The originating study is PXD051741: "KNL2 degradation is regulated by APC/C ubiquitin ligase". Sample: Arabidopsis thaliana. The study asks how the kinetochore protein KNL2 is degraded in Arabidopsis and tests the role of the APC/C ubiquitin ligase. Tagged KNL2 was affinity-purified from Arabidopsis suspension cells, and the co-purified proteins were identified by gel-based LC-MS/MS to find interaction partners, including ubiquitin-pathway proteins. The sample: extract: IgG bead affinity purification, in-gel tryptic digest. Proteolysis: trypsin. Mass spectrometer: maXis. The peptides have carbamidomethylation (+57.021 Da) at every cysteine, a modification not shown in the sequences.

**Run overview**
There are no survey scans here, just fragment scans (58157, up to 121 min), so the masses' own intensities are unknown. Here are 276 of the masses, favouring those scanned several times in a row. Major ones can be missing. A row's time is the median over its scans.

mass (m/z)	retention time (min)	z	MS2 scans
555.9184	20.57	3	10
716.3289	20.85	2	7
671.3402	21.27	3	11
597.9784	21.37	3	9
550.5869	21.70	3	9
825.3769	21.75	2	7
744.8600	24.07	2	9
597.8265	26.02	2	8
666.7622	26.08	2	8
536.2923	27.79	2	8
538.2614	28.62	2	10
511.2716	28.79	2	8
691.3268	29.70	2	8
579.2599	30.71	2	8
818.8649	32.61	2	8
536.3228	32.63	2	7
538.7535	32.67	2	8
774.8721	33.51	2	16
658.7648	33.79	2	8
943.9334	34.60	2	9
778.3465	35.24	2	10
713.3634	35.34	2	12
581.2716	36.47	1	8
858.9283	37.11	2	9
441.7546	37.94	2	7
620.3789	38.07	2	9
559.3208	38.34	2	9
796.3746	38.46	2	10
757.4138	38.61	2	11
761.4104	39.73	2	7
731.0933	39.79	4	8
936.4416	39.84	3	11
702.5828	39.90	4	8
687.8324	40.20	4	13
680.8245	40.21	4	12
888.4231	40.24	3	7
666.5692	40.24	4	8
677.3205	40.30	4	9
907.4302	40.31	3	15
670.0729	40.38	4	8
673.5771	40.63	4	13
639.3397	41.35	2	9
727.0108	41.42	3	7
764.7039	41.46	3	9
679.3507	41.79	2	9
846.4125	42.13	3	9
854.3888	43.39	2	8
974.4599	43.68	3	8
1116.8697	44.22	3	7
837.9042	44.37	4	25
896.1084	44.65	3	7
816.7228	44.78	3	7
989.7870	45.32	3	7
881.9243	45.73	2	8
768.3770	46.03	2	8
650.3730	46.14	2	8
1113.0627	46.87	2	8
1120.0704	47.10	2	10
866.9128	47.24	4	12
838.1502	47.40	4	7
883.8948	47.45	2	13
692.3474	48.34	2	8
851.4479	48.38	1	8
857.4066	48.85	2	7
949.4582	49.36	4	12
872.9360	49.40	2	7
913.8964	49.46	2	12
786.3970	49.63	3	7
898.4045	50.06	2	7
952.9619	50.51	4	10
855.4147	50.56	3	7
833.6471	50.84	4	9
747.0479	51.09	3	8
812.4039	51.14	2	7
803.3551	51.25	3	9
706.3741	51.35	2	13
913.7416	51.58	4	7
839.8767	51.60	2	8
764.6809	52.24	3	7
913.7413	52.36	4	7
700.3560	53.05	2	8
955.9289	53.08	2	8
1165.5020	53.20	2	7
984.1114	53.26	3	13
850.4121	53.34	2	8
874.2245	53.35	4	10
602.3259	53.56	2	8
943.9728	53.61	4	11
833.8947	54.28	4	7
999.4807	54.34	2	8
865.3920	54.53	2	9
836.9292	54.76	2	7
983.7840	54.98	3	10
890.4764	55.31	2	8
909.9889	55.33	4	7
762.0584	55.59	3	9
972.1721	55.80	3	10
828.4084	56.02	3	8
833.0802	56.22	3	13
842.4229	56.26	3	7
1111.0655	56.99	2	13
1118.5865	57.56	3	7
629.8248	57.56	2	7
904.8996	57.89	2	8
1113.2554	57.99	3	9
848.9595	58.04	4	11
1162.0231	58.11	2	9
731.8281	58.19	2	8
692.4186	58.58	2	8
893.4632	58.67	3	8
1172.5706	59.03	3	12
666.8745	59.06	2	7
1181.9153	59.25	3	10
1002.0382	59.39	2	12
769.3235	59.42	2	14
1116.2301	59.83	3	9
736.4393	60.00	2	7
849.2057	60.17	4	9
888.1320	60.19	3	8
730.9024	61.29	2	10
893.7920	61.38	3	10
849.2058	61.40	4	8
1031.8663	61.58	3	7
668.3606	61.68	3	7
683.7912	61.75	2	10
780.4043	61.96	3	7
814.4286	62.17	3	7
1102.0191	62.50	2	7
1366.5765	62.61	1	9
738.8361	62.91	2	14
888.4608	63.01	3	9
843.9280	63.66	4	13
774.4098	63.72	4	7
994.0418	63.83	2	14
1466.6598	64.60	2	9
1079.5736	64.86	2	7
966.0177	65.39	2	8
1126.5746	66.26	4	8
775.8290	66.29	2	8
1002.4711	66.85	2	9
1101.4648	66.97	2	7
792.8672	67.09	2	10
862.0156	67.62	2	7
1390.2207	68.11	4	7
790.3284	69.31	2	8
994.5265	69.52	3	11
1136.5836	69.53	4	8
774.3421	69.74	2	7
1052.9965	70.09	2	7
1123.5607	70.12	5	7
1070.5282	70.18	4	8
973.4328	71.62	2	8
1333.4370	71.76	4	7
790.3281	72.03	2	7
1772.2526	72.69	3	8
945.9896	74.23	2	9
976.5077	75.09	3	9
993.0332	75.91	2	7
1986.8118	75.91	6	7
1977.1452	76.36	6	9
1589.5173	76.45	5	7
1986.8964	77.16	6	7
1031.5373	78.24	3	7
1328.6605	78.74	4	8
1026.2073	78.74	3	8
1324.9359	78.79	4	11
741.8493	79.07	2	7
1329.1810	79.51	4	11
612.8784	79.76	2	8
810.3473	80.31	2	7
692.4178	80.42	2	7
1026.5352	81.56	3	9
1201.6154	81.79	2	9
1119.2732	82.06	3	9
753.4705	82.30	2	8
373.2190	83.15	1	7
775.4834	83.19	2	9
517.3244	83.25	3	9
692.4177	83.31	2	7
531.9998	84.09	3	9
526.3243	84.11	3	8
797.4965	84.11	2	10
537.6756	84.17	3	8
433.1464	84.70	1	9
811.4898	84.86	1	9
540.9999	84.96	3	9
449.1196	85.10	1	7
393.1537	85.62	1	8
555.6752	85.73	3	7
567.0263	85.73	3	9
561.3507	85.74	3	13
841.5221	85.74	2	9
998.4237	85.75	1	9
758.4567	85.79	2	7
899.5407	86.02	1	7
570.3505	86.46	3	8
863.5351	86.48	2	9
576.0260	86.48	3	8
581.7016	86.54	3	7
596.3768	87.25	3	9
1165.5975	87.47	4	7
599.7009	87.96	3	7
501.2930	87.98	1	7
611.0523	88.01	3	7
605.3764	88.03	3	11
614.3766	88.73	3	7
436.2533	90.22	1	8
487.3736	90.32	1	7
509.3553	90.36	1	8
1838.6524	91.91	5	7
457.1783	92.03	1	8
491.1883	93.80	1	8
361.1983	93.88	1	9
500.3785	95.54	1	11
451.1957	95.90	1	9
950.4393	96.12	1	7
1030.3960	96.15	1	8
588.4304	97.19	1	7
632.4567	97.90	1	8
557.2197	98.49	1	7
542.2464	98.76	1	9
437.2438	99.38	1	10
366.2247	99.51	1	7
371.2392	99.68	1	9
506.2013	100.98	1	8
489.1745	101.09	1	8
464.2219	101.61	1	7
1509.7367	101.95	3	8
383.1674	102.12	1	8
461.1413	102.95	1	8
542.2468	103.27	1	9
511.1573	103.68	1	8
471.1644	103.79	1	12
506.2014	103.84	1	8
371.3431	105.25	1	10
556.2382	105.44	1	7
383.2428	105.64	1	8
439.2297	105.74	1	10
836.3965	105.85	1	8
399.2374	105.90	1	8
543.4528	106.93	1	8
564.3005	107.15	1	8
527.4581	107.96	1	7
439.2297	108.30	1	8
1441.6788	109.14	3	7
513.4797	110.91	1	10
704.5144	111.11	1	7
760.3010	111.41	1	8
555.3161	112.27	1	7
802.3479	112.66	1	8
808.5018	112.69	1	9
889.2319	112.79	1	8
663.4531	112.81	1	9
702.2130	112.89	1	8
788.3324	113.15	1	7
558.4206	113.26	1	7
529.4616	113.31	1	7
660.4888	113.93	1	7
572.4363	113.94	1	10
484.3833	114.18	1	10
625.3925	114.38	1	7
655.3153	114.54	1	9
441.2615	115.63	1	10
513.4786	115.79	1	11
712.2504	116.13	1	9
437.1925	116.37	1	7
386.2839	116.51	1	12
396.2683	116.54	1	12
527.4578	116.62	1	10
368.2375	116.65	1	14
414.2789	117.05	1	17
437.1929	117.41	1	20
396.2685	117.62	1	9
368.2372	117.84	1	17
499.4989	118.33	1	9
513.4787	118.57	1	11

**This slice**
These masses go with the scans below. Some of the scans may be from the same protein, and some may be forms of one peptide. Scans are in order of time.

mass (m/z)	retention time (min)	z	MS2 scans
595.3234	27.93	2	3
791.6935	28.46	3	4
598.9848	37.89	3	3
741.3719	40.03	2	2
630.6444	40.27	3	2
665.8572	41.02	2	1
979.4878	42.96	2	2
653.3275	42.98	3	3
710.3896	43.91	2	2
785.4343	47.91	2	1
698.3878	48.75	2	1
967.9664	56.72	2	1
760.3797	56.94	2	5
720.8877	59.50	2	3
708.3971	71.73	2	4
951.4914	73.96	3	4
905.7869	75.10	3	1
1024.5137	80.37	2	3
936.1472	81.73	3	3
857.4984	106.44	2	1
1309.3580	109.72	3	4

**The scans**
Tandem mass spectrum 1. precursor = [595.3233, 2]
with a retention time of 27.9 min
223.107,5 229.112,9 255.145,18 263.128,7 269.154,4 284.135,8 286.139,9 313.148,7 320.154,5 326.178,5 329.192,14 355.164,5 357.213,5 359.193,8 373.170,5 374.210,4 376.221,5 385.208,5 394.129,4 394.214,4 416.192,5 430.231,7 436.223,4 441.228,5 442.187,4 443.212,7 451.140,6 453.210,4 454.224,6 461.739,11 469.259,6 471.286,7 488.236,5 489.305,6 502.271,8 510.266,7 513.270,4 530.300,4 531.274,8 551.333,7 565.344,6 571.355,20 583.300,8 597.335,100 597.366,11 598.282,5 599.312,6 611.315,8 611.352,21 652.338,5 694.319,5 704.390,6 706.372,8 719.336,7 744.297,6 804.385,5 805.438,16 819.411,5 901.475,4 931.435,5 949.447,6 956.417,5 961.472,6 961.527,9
Rank 1: IDGVTSQLTQK (confidence 0.90)
Source protein: Conserved oligomeric Golgi complex subunit 1 (COG1, Q9FFF3)
Peak labels:
b3+	286.139
a4+	357.213
y3-NH3+	359.193
y3+	376.221
b4+	385.208
y7-H2O++	394.214
y4-H2O+	471.286
y4+	489.305
y6+	704.390
y7+	805.438
y9+	961.527

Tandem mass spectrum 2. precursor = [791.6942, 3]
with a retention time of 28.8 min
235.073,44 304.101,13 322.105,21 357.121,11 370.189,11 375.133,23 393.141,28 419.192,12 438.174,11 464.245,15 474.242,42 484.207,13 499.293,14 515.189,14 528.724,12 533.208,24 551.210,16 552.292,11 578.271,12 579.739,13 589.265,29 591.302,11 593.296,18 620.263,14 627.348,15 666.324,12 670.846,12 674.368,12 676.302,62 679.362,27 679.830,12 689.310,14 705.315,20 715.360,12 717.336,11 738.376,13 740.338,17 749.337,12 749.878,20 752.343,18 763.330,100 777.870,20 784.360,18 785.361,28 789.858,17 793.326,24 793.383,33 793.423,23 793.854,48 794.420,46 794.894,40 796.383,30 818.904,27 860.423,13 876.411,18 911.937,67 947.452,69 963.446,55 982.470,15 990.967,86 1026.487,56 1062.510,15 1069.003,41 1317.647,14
Rank 1: M(ox)SSASAGEYRPSAVSLSSN(deam)GGGQR (confidence 0.99)
Source protein: Conserved oligomeric Golgi complex subunit 1 (COG1, Q9FFF3)
Peak labels:
b2+	235.073
b3-H2O+	304.101
b3+	322.105
b4-H2O+	375.133
b4+	393.141
y5+	474.242
b10++	528.724
b6-H2O+	533.208
b6+	551.210
y6+	589.265
y7+	676.302
b15-H2O++	740.338
b15++	749.337
y8+	763.330
y16++	818.904
y9+	876.411
y18++	911.937
y19++	947.452
y10+	963.446
y20-NH3++	982.470
y20++	990.967
y21++	1026.487
y11+	1062.510
y14+	1317.647

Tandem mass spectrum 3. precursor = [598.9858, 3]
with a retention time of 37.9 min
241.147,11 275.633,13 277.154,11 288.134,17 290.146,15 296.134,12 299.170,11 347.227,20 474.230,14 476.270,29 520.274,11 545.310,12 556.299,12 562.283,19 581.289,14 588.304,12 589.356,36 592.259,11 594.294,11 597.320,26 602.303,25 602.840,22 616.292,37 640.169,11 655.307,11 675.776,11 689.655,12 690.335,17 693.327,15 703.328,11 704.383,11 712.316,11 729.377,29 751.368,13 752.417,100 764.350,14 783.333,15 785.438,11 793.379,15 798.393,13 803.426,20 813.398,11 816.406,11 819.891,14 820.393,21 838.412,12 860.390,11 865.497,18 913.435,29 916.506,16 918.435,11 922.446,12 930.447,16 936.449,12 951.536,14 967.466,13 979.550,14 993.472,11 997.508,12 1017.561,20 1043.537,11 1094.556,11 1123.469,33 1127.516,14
Rank 1: KKEDDISNIYLESLK (confidence 0.99)
Source protein: Sister-chromatid cohesion protein 3 (SCC3, O82265)
Peak labels:
y3+	347.227
y4+	476.270
y5+	589.356
b5+	616.292
b6+	729.377
y6+	752.417
b7-H2O+	798.393
b7+	816.406
y7+	865.497
b8-NH3+	913.435
b8+	930.447
y8+	979.550
b9+	1043.537

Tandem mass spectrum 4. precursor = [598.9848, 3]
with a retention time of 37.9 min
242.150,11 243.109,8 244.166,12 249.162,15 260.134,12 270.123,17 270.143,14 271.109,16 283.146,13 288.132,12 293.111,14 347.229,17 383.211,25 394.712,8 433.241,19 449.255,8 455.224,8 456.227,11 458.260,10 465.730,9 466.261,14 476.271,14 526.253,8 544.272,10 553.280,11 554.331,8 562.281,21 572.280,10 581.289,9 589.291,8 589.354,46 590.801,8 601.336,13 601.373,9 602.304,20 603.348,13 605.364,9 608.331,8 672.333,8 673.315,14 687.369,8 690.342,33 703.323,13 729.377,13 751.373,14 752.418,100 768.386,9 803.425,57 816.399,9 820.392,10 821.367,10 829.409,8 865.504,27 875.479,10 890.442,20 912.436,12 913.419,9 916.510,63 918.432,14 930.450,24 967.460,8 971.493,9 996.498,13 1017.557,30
Same precursor as scan 3 and at about the same time. The peaks in common include scan 3's b6+, b7+, b8+, y3+, y4+, y5+, y6+ and y7+.
Rank 1: KKEDDISNIYLESLK (confidence 0.99)
Source protein: Sister-chromatid cohesion protein 3 (SCC3, O82265)
Peak labels:
y3+	347.229
y4-H2O+	458.260
b8++	465.730
y4+	476.271
y5+	589.354
b6+	729.377
y6+	752.418
b13++	768.386
b7+	816.399
y7+	865.504
b8-H2O+	912.436
b8-NH3+	913.419
b8+	930.450

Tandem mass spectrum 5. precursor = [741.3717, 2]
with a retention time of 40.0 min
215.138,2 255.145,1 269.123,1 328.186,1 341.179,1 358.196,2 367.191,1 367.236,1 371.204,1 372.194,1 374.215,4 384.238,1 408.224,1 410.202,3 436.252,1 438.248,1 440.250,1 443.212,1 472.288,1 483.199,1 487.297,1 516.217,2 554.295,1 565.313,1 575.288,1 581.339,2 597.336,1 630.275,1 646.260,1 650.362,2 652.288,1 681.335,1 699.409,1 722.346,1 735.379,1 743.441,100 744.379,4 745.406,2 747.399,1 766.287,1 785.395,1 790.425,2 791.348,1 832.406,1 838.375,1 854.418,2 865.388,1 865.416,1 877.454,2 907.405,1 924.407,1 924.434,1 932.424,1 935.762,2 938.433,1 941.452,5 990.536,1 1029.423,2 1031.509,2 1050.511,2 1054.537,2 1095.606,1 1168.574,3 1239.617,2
Rank 1: ELAGGLSGM(ox)YIGAAR (confidence 0.90)
Source protein: Sister-chromatid cohesion protein 3 (SCC3, O82265)
Peak labels:
a2+	215.138
y4+	374.215
b5-H2O+	410.202
y5+	487.297
y6+	650.362
y8-CH4SO+	790.425
y8+	854.418
y9-CH4SO+	877.454
y9-NH3+	924.434
y9+	941.452
y10-CH4SO+	990.536
y10+	1054.537
y12+	1168.574
y13+	1239.617

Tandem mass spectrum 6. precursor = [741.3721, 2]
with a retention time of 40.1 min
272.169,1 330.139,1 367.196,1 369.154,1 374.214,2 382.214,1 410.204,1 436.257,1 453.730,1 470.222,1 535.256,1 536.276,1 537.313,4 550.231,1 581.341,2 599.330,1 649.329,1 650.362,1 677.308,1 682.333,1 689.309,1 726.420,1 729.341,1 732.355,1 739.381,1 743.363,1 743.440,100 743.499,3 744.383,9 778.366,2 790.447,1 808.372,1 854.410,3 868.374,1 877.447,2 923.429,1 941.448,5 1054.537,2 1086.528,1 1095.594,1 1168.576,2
Same precursor as scan 5 and at about the same time. Shared peaks include scan 5's y4+, y6+, y8+, y9+, y10+ and y12+.
Rank 1: ELAGGLSGM(ox)YIGAAR (confidence 0.90)
Source protein: Sister-chromatid cohesion protein 3 (SCC3, O82265)
Peak labels:
y4+	374.214
b5-H2O+	410.204
y6+	650.362
y8+	854.410
y9-CH4SO+	877.447
y9+	941.448
y10+	1054.537
y12+	1168.576

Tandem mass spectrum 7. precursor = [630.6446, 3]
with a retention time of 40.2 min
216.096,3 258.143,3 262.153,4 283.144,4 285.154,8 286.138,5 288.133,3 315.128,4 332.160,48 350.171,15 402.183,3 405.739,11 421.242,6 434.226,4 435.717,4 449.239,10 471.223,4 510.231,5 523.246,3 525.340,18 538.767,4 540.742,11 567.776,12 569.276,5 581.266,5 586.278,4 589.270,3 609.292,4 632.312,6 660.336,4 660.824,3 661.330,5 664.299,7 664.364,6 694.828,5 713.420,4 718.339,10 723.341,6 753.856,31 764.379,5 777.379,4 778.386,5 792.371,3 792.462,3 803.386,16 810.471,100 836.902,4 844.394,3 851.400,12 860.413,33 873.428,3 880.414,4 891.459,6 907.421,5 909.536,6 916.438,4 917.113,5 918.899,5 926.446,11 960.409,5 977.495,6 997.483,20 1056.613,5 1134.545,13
Rank 1: AVNVADSVHAYSEITGEK (confidence 0.99)
Source protein: Conserved oligomeric Golgi complex subunit 1 (COG1, Q9FFF3)
Peak labels:
y2-H2O+	258.143
b3+	285.154
VAD internal	286.138
y4+	434.226
y10++	567.776
y12++	660.824
y12++ iso1	661.330
y13++	718.339
y14++	753.856
y15++	803.386
y16-H2O++	851.400
y16++	860.413
y8+	926.446
y9+	997.483
y10+	1134.545
Likely co-fragmented peptide: TTFVPSTPPALK, charge 2, m/z 629.85; its peaks: b3+ 350.171, b4+ 449.239, y5+ 525.340, y7+ 713.420, y8+ 810.471, y9+ 909.536, y10+ 1056.613

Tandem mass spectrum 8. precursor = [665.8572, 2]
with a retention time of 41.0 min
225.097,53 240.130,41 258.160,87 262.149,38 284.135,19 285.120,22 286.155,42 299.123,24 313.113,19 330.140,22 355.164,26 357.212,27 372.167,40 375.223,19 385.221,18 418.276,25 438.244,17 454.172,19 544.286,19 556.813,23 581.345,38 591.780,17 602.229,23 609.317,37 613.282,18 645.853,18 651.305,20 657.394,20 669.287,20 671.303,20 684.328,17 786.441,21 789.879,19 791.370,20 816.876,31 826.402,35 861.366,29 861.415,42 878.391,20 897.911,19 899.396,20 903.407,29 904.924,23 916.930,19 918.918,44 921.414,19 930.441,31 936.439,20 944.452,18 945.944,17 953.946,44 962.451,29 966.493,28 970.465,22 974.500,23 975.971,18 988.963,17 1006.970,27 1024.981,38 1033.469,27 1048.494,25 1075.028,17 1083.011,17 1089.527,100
Rank 1: LKDLEDELLDK (confidence 0.90)
Source protein: Sister-chromatid cohesion protein 3 (SCC3, O82265)
Peak labels:
b3+	357.212
y3+	375.223
y10++	609.317
y7+	861.415
y8+	974.500
y9+	1089.527

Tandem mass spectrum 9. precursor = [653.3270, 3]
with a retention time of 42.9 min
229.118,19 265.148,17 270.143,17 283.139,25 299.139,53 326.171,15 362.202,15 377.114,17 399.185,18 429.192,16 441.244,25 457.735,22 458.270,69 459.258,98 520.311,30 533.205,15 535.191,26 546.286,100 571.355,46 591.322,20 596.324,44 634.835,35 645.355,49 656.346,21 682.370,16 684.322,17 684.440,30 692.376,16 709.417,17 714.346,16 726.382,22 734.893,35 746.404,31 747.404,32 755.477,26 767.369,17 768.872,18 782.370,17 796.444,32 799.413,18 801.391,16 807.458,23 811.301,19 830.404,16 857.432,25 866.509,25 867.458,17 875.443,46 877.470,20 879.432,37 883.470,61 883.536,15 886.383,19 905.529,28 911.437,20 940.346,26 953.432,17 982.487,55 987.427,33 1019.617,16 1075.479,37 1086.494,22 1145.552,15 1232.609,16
Rank 1: SLCESISANISSIHGNIR (confidence 0.99)
Source protein: Conserved oligomeric Golgi complex subunit 1 (COG1, Q9FFF3)
Peak labels:
y11++	591.322
y5+	596.324
y12++	634.835
y13-H2O++	682.370
y6-NH3+	692.376
y6+	709.417
y14-NH3++	726.382
y14++	734.893
y7+	796.444
y15++	799.413
y16++	879.432
y8+	883.470

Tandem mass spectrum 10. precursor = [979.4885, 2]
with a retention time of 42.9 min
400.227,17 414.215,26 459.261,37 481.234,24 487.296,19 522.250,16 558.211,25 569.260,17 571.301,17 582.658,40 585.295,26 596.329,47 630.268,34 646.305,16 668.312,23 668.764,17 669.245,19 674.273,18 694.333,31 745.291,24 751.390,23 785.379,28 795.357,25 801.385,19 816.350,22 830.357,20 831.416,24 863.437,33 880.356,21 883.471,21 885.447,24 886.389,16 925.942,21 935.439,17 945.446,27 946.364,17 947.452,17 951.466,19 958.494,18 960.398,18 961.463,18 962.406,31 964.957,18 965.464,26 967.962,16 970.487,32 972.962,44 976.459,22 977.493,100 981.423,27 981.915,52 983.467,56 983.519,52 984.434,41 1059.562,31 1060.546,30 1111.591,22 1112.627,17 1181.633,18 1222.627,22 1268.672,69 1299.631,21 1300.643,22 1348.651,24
Rank 1: SLCESISANISSIHGNIR (confidence 0.90)
Source protein: Conserved oligomeric Golgi complex subunit 1 (COG1, Q9FFF3)
Peak labels:
y4+	459.261
y5+	596.329
b8-H2O+	830.357
y8+	883.471
b9+	962.406
precursor-H2O++	970.487
y11+	1181.633
y12+	1268.672

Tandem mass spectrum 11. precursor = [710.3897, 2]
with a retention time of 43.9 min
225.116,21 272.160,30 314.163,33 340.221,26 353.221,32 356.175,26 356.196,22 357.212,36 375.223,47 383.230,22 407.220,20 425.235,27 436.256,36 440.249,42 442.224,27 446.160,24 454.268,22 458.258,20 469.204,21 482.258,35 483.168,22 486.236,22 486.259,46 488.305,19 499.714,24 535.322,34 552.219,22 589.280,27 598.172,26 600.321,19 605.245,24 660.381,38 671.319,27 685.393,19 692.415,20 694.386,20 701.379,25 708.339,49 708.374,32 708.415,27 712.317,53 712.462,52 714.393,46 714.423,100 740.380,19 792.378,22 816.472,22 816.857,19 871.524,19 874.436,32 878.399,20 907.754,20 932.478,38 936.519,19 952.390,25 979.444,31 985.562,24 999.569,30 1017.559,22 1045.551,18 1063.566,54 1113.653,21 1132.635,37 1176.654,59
Rank 1: DKLESVM(ox)LILDK (confidence 0.90)
Source protein: Conserved oligomeric Golgi complex subunit 1 (COG1, Q9FFF3)
Peak labels:
b3+	357.212
y3+	375.223
a4+	458.258
b4+	486.259
y4+	488.305
precursor-H2O++	701.379
b8+	932.478
y9-CH4SO+	999.569
a9+	1017.559
b9+	1045.551
y9+	1063.566
y10+	1176.654

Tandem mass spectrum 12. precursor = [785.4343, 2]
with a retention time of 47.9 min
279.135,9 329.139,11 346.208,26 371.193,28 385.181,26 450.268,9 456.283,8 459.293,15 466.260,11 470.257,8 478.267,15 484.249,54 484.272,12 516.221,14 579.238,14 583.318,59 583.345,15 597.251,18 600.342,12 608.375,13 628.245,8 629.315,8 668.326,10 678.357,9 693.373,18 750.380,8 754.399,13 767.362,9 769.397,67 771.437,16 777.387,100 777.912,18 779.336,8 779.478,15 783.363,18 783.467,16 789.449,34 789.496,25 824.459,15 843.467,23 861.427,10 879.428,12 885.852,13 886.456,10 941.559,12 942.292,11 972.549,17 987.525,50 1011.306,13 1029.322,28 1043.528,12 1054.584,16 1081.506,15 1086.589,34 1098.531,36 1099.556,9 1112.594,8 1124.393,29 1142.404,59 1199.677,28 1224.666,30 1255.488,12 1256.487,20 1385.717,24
Rank 1: AIGELVYDHLIAQK (confidence 0.99)
Source protein: Sister-chromatid cohesion protein 3 (SCC3, O82265)
Peak labels:
y3+	346.208
b4+	371.193
a5+	456.283
y4+	459.293
b5-H2O+	466.260
b5+	484.272
b6+	583.345
y10++	600.342
y12++	693.373
y7+	824.459
b8+	861.427
y8+	987.525
y9+	1086.589
y10+	1199.677
b11+	1224.666

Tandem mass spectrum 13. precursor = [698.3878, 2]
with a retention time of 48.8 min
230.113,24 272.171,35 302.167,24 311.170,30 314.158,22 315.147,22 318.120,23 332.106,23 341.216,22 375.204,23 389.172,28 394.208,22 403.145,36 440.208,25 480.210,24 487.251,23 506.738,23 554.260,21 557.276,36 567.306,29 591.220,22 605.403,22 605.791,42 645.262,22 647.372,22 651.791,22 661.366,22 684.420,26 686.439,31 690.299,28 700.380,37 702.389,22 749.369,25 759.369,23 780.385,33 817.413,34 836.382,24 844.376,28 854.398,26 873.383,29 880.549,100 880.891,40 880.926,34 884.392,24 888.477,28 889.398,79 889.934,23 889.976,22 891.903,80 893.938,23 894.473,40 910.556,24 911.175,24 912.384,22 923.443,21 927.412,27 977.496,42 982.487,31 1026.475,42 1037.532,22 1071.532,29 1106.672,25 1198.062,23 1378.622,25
Rank 1: DSEAIPPAIIIEK (confidence 0.90)
Source protein: Conserved oligomeric Golgi complex subunit 1 (COG1, Q9FFF3)
Peak labels:
b3+	332.106
b4+	403.145
y6+	686.439
y8+	880.549
b9+	894.473

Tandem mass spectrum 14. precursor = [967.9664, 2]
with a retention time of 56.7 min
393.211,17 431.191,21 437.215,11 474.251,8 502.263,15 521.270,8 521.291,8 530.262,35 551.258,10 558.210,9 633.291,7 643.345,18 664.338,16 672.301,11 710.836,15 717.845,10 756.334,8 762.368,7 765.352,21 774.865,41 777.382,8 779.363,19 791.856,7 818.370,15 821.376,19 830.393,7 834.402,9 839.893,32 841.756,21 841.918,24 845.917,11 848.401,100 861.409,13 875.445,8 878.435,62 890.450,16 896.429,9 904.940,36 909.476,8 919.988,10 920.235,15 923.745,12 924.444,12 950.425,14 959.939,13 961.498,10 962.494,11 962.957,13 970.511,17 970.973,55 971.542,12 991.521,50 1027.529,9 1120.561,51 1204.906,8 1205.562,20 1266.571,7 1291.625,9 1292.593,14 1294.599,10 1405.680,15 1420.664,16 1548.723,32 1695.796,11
Rank 1: (+26)-FAADVLSGGDTSTNVETPK (confidence 0.35)
Source protein: Conserved oligomeric Golgi complex subunit 1 (COG1, Q9FFF3), if the peptide is right
Peak labels:
b4+	431.191
y4+	474.251
a5+	502.263
b5+	530.262
b6+	643.345
y17++	845.917
y8+	875.445
y12+	1205.562
y13+	1292.593
y14+	1405.680

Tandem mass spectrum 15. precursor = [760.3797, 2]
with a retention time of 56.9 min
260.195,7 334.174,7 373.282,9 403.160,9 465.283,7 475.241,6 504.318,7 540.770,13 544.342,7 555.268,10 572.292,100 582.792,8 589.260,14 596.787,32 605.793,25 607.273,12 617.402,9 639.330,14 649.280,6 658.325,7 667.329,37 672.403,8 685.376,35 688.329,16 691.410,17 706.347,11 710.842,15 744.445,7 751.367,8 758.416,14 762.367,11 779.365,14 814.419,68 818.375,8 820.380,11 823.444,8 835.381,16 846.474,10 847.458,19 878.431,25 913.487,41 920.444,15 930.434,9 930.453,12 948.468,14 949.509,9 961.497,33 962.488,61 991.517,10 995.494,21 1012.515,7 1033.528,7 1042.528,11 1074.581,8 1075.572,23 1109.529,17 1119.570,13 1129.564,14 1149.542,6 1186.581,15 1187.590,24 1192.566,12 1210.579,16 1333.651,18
Rank 1: SVFGSEVELPWNR (confidence 0.99)
Source protein: Conserved oligomeric Golgi complex subunit 1 (COG1, Q9FFF3)
Peak labels:
b3+	334.174
y3+	475.241
y4-NH3+	555.268
y4+	572.292
b6-H2O+	589.260
b6+	607.273
y11-H2O++	658.325
y11++	667.329
y5+	685.376
b7-H2O+	688.329
precursor-H2O++	751.367
y6+	814.419
b8+	835.381
y7+	913.487
b9-H2O+	930.453
b9+	948.468
y8+	1042.528
y9+	1129.564
y10+	1186.581
y11+	1333.651

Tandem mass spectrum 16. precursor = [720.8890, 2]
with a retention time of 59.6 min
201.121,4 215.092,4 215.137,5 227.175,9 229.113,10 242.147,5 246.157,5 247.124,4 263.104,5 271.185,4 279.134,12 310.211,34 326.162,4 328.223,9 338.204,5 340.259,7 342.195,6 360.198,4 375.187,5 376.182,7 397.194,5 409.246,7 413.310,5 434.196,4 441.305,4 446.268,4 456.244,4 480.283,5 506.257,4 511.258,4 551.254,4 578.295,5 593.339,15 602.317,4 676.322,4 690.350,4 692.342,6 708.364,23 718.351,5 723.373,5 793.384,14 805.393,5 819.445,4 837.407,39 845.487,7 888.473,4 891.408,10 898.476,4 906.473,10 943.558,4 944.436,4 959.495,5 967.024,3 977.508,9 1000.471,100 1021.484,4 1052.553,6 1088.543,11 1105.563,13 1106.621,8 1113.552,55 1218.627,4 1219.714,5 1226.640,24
Rank 1: ITIIYEDFLSAR (confidence 0.99)
Source protein: Conserved oligomeric Golgi complex subunit 1 (COG1, Q9FFF3)
Peak labels:
LS internal	201.121
b2+	215.137
II internal	227.175
y2+	246.157
DF internal	263.104
b3-H2O+	310.211
b3+	328.223
a4+	413.310
b4+	441.305
y4+	446.268
y5+	593.339
y6-H2O+	690.350
y6+	708.364
y7+	837.407
y8+	1000.471
y9+	1113.552
y10+	1226.640

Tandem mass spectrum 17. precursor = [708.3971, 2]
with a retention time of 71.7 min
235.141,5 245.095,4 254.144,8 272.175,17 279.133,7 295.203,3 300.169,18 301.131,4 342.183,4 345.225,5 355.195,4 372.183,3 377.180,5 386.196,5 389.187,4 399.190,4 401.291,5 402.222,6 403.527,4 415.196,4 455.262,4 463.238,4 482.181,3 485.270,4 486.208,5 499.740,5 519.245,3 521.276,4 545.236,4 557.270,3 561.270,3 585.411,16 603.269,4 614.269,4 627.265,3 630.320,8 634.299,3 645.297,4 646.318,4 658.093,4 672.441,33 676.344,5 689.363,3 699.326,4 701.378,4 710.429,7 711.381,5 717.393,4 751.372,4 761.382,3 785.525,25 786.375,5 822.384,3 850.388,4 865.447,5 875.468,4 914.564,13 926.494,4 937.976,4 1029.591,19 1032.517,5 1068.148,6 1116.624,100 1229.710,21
Rank 1: WLSDELSAILLR (confidence 0.99)
Source protein: Conserved oligomeric Golgi complex subunit 1 (COG1, Q9FFF3)
Peak labels:
a2+	272.175
b2+	300.169
y3+	401.291
y5+	585.411
y6+	672.441
y7+	785.525
y8+	914.564
y9+	1029.591
y10+	1116.624
y11+	1229.710

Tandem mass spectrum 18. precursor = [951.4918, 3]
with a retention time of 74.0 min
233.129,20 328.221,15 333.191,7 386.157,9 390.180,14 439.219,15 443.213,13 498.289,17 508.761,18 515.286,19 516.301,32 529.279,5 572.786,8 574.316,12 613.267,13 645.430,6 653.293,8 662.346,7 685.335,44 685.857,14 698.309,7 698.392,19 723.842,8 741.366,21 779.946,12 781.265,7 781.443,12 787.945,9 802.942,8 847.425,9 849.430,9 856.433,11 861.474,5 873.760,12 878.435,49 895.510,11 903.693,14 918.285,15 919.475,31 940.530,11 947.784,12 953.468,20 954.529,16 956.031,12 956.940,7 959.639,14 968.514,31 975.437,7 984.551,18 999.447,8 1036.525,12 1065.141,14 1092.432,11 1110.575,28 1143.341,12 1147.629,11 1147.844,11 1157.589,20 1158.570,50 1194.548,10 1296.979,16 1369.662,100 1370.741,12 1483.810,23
Rank 1: TILSTPPASQLFGGIPNPEEEVELWK (confidence 0.90)
Source protein: Conserved oligomeric Golgi complex subunit 1 (COG1, Q9FFF3)
Peak labels:
b3+	328.221
y2+	333.191
b5-H2O+	498.289
b5+	516.301
y11++	685.335
b8+	781.443
y18++	1036.525
y9+	1158.570
y11+	1369.662
b14+	1370.741
b15+	1483.810

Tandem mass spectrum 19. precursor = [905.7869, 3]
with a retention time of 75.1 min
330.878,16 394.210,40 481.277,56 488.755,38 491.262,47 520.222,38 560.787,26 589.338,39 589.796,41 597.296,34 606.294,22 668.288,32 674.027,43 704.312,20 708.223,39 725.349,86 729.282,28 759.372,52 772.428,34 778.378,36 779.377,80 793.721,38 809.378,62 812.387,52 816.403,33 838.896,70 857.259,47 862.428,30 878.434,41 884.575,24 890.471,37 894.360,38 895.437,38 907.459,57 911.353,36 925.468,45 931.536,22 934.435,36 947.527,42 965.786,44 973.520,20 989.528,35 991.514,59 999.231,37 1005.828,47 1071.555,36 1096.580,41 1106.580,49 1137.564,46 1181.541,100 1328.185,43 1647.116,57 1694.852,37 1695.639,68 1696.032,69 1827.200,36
Rank 1: SAAAM(ox)STFGDILPAQAAGLLSSFTNTR as its M+1 isotope (confidence 0.60)
Source protein: Conserved oligomeric Golgi complex subunit 1 (COG1, Q9FFF3), if the peptide is right
Peak labels:
y4+	491.262
y6+	725.349
y7+	812.387
y8-H2O+	907.459
y8+	925.468
b12+	1181.541

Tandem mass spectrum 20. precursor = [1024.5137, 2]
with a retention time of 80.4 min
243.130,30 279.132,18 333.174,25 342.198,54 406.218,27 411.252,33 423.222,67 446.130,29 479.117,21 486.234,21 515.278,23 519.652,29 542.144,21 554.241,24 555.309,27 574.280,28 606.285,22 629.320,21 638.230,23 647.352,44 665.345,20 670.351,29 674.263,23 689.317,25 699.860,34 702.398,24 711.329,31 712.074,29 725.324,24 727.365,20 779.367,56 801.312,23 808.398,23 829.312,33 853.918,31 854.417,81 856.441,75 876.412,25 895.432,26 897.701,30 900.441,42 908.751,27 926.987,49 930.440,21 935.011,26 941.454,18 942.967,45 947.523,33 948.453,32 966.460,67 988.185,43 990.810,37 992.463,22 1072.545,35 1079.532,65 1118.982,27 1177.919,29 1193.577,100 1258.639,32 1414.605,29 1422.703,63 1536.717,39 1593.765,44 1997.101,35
Rank 1: ELVLGDDLNLWDEIFEK (confidence 0.99)
Source protein: Conserved oligomeric Golgi complex subunit 1 (COG1, Q9FFF3)
Peak labels:
b2+	243.130
b3+	342.198
y3+	423.222
y5-H2O+	647.352
y5+	665.345
y14++	853.918
y7-H2O+	948.453
y7+	966.460
y8+	1079.532
y9+	1193.577
y12+	1536.717
y13+	1593.765

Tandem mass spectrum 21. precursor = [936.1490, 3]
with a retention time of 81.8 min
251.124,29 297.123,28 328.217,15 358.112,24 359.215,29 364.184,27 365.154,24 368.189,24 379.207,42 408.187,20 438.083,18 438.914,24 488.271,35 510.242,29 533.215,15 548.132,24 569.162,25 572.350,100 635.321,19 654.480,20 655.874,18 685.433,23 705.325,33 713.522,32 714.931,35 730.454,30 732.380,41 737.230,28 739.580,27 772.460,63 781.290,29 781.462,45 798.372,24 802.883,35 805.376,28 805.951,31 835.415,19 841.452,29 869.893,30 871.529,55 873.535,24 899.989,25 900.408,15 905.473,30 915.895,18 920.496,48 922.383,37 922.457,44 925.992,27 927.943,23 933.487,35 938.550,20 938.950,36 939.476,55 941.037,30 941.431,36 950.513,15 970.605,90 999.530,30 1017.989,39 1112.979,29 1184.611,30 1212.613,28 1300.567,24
Rank 1: YSIKDDLLDETDVDDVVVSLVNLAR (confidence 0.90)
Source protein: Sister-chromatid cohesion protein 3 (SCC3, O82265)
Peak labels:
b3+	364.184
y5+	572.350
y6+	685.433
y7+	772.460
b7+	835.415
y8+	871.529
y9+	970.605
b18++	1017.989

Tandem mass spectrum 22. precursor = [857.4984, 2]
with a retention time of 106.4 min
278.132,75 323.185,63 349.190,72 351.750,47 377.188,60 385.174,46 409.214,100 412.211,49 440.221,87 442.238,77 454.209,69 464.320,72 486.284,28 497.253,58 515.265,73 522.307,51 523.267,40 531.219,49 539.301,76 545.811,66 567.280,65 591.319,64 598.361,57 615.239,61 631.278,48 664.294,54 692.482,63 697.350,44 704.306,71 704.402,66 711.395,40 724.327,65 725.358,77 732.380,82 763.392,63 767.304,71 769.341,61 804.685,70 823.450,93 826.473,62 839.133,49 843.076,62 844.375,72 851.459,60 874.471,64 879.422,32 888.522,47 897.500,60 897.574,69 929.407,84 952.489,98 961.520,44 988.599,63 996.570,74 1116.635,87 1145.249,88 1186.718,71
Rank 1: (pyro)-QLLFLEVAILPFATR (confidence 0.90)
Source protein: Sister-chromatid cohesion protein 3 (SCC3, O82265)
Peak labels:
y5+	591.319
b5+	598.361
y6+	704.402
y8+	888.522
b8+	897.500
y10+	1116.635

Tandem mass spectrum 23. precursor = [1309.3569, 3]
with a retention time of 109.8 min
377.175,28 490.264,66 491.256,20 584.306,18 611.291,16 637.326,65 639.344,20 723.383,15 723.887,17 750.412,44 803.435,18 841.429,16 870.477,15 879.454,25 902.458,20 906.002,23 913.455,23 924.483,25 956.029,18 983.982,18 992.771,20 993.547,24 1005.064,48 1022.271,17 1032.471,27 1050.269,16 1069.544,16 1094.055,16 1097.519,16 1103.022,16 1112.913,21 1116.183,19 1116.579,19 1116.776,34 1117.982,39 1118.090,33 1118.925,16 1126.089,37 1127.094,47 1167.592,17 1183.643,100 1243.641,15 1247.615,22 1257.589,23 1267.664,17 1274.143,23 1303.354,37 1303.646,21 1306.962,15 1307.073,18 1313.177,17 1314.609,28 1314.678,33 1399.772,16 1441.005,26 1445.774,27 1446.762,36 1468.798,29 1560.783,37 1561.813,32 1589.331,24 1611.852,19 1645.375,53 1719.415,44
Rank 1: LLDPGLGLGAYVDALTAVAVVDELDPEQVLELFLDSR (confidence 0.90)
Source protein: Conserved oligomeric Golgi complex subunit 1 (COG1, Q9FFF3)
Peak labels:
y3+	377.175
y4+	490.264
y5+	637.326
y12++	723.383
y12++ iso1	723.887
y6+	750.412
y7+	879.454
y19++	1094.055
precursor-H2O+++	1303.354
y24-NH3++	1313.177
y12+	1445.774
b15+	1468.798
y13+	1560.783

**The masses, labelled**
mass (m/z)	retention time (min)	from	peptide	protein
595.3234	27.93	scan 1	IDGVTSQLTQK	COG1
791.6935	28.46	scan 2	M(ox)SSASAGEYRPSAVSLSSN(deam)GGGQR	COG1
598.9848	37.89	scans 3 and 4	KKEDDISNIYLESLK	SCC3
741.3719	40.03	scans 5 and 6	ELAGGLSGM(ox)YIGAAR	SCC3
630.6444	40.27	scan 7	AVNVADSVHAYSEITGEK	COG1
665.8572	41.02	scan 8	LKDLEDELLDK	SCC3
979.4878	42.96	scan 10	SLCESISANISSIHGNIR	COG1
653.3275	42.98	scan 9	SLCESISANISSIHGNIR	COG1
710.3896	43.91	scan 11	DKLESVM(ox)LILDK	COG1
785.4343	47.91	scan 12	AIGELVYDHLIAQK	SCC3
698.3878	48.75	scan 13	DSEAIPPAIIIEK	COG1
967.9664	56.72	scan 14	(+26)-FAADVLSGGDTSTNVETPK (only a guess)	COG1, if the peptide is right
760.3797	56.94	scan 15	SVFGSEVELPWNR	COG1
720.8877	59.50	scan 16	ITIIYEDFLSAR	COG1
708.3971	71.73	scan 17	WLSDELSAILLR	COG1
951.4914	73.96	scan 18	TILSTPPASQLFGGIPNPEEEVELWK	COG1
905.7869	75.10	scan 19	SAAAM(ox)STFGDILPAQAAGLLSSFTNTR as its M+1 isotope (uncertain)	COG1, if the peptide is right
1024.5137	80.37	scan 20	ELVLGDDLNLWDEIFEK	COG1
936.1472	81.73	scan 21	YSIKDDLLDETDVDDVVVSLVNLAR	SCC3
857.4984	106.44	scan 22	(pyro)-QLLFLEVAILPFATR	SCC3
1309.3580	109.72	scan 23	LLDPGLGLGAYVDALTAVAVVDELDPEQVLELFLDSR	COG1

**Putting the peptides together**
- Scans 1, 2, 7, 9, 10, 11, 13, 15, 16, 17, 18, 20 and 23: 12 peptides of Conserved oligomeric Golgi complex subunit 1 (COG1, Q9FFF3). These scans cover residues 3-26, 81-98, 211-247, 301-326, 330-341, 404-416, 419-435, 455-472, 595-607, 718-729, 809-820 and 884-894 of its 1068 residues. Scans 14 and 19 may belong here too.
- Scans 3, 4, 5, 6, 8, 12, 21 and 22: 6 peptides of Sister-chromatid cohesion protein 3 (SCC3, O82265). These scans cover residues 114-138, 407-420, 633-643, 878-892, 920-934 and 959-973 of its 1098 residues.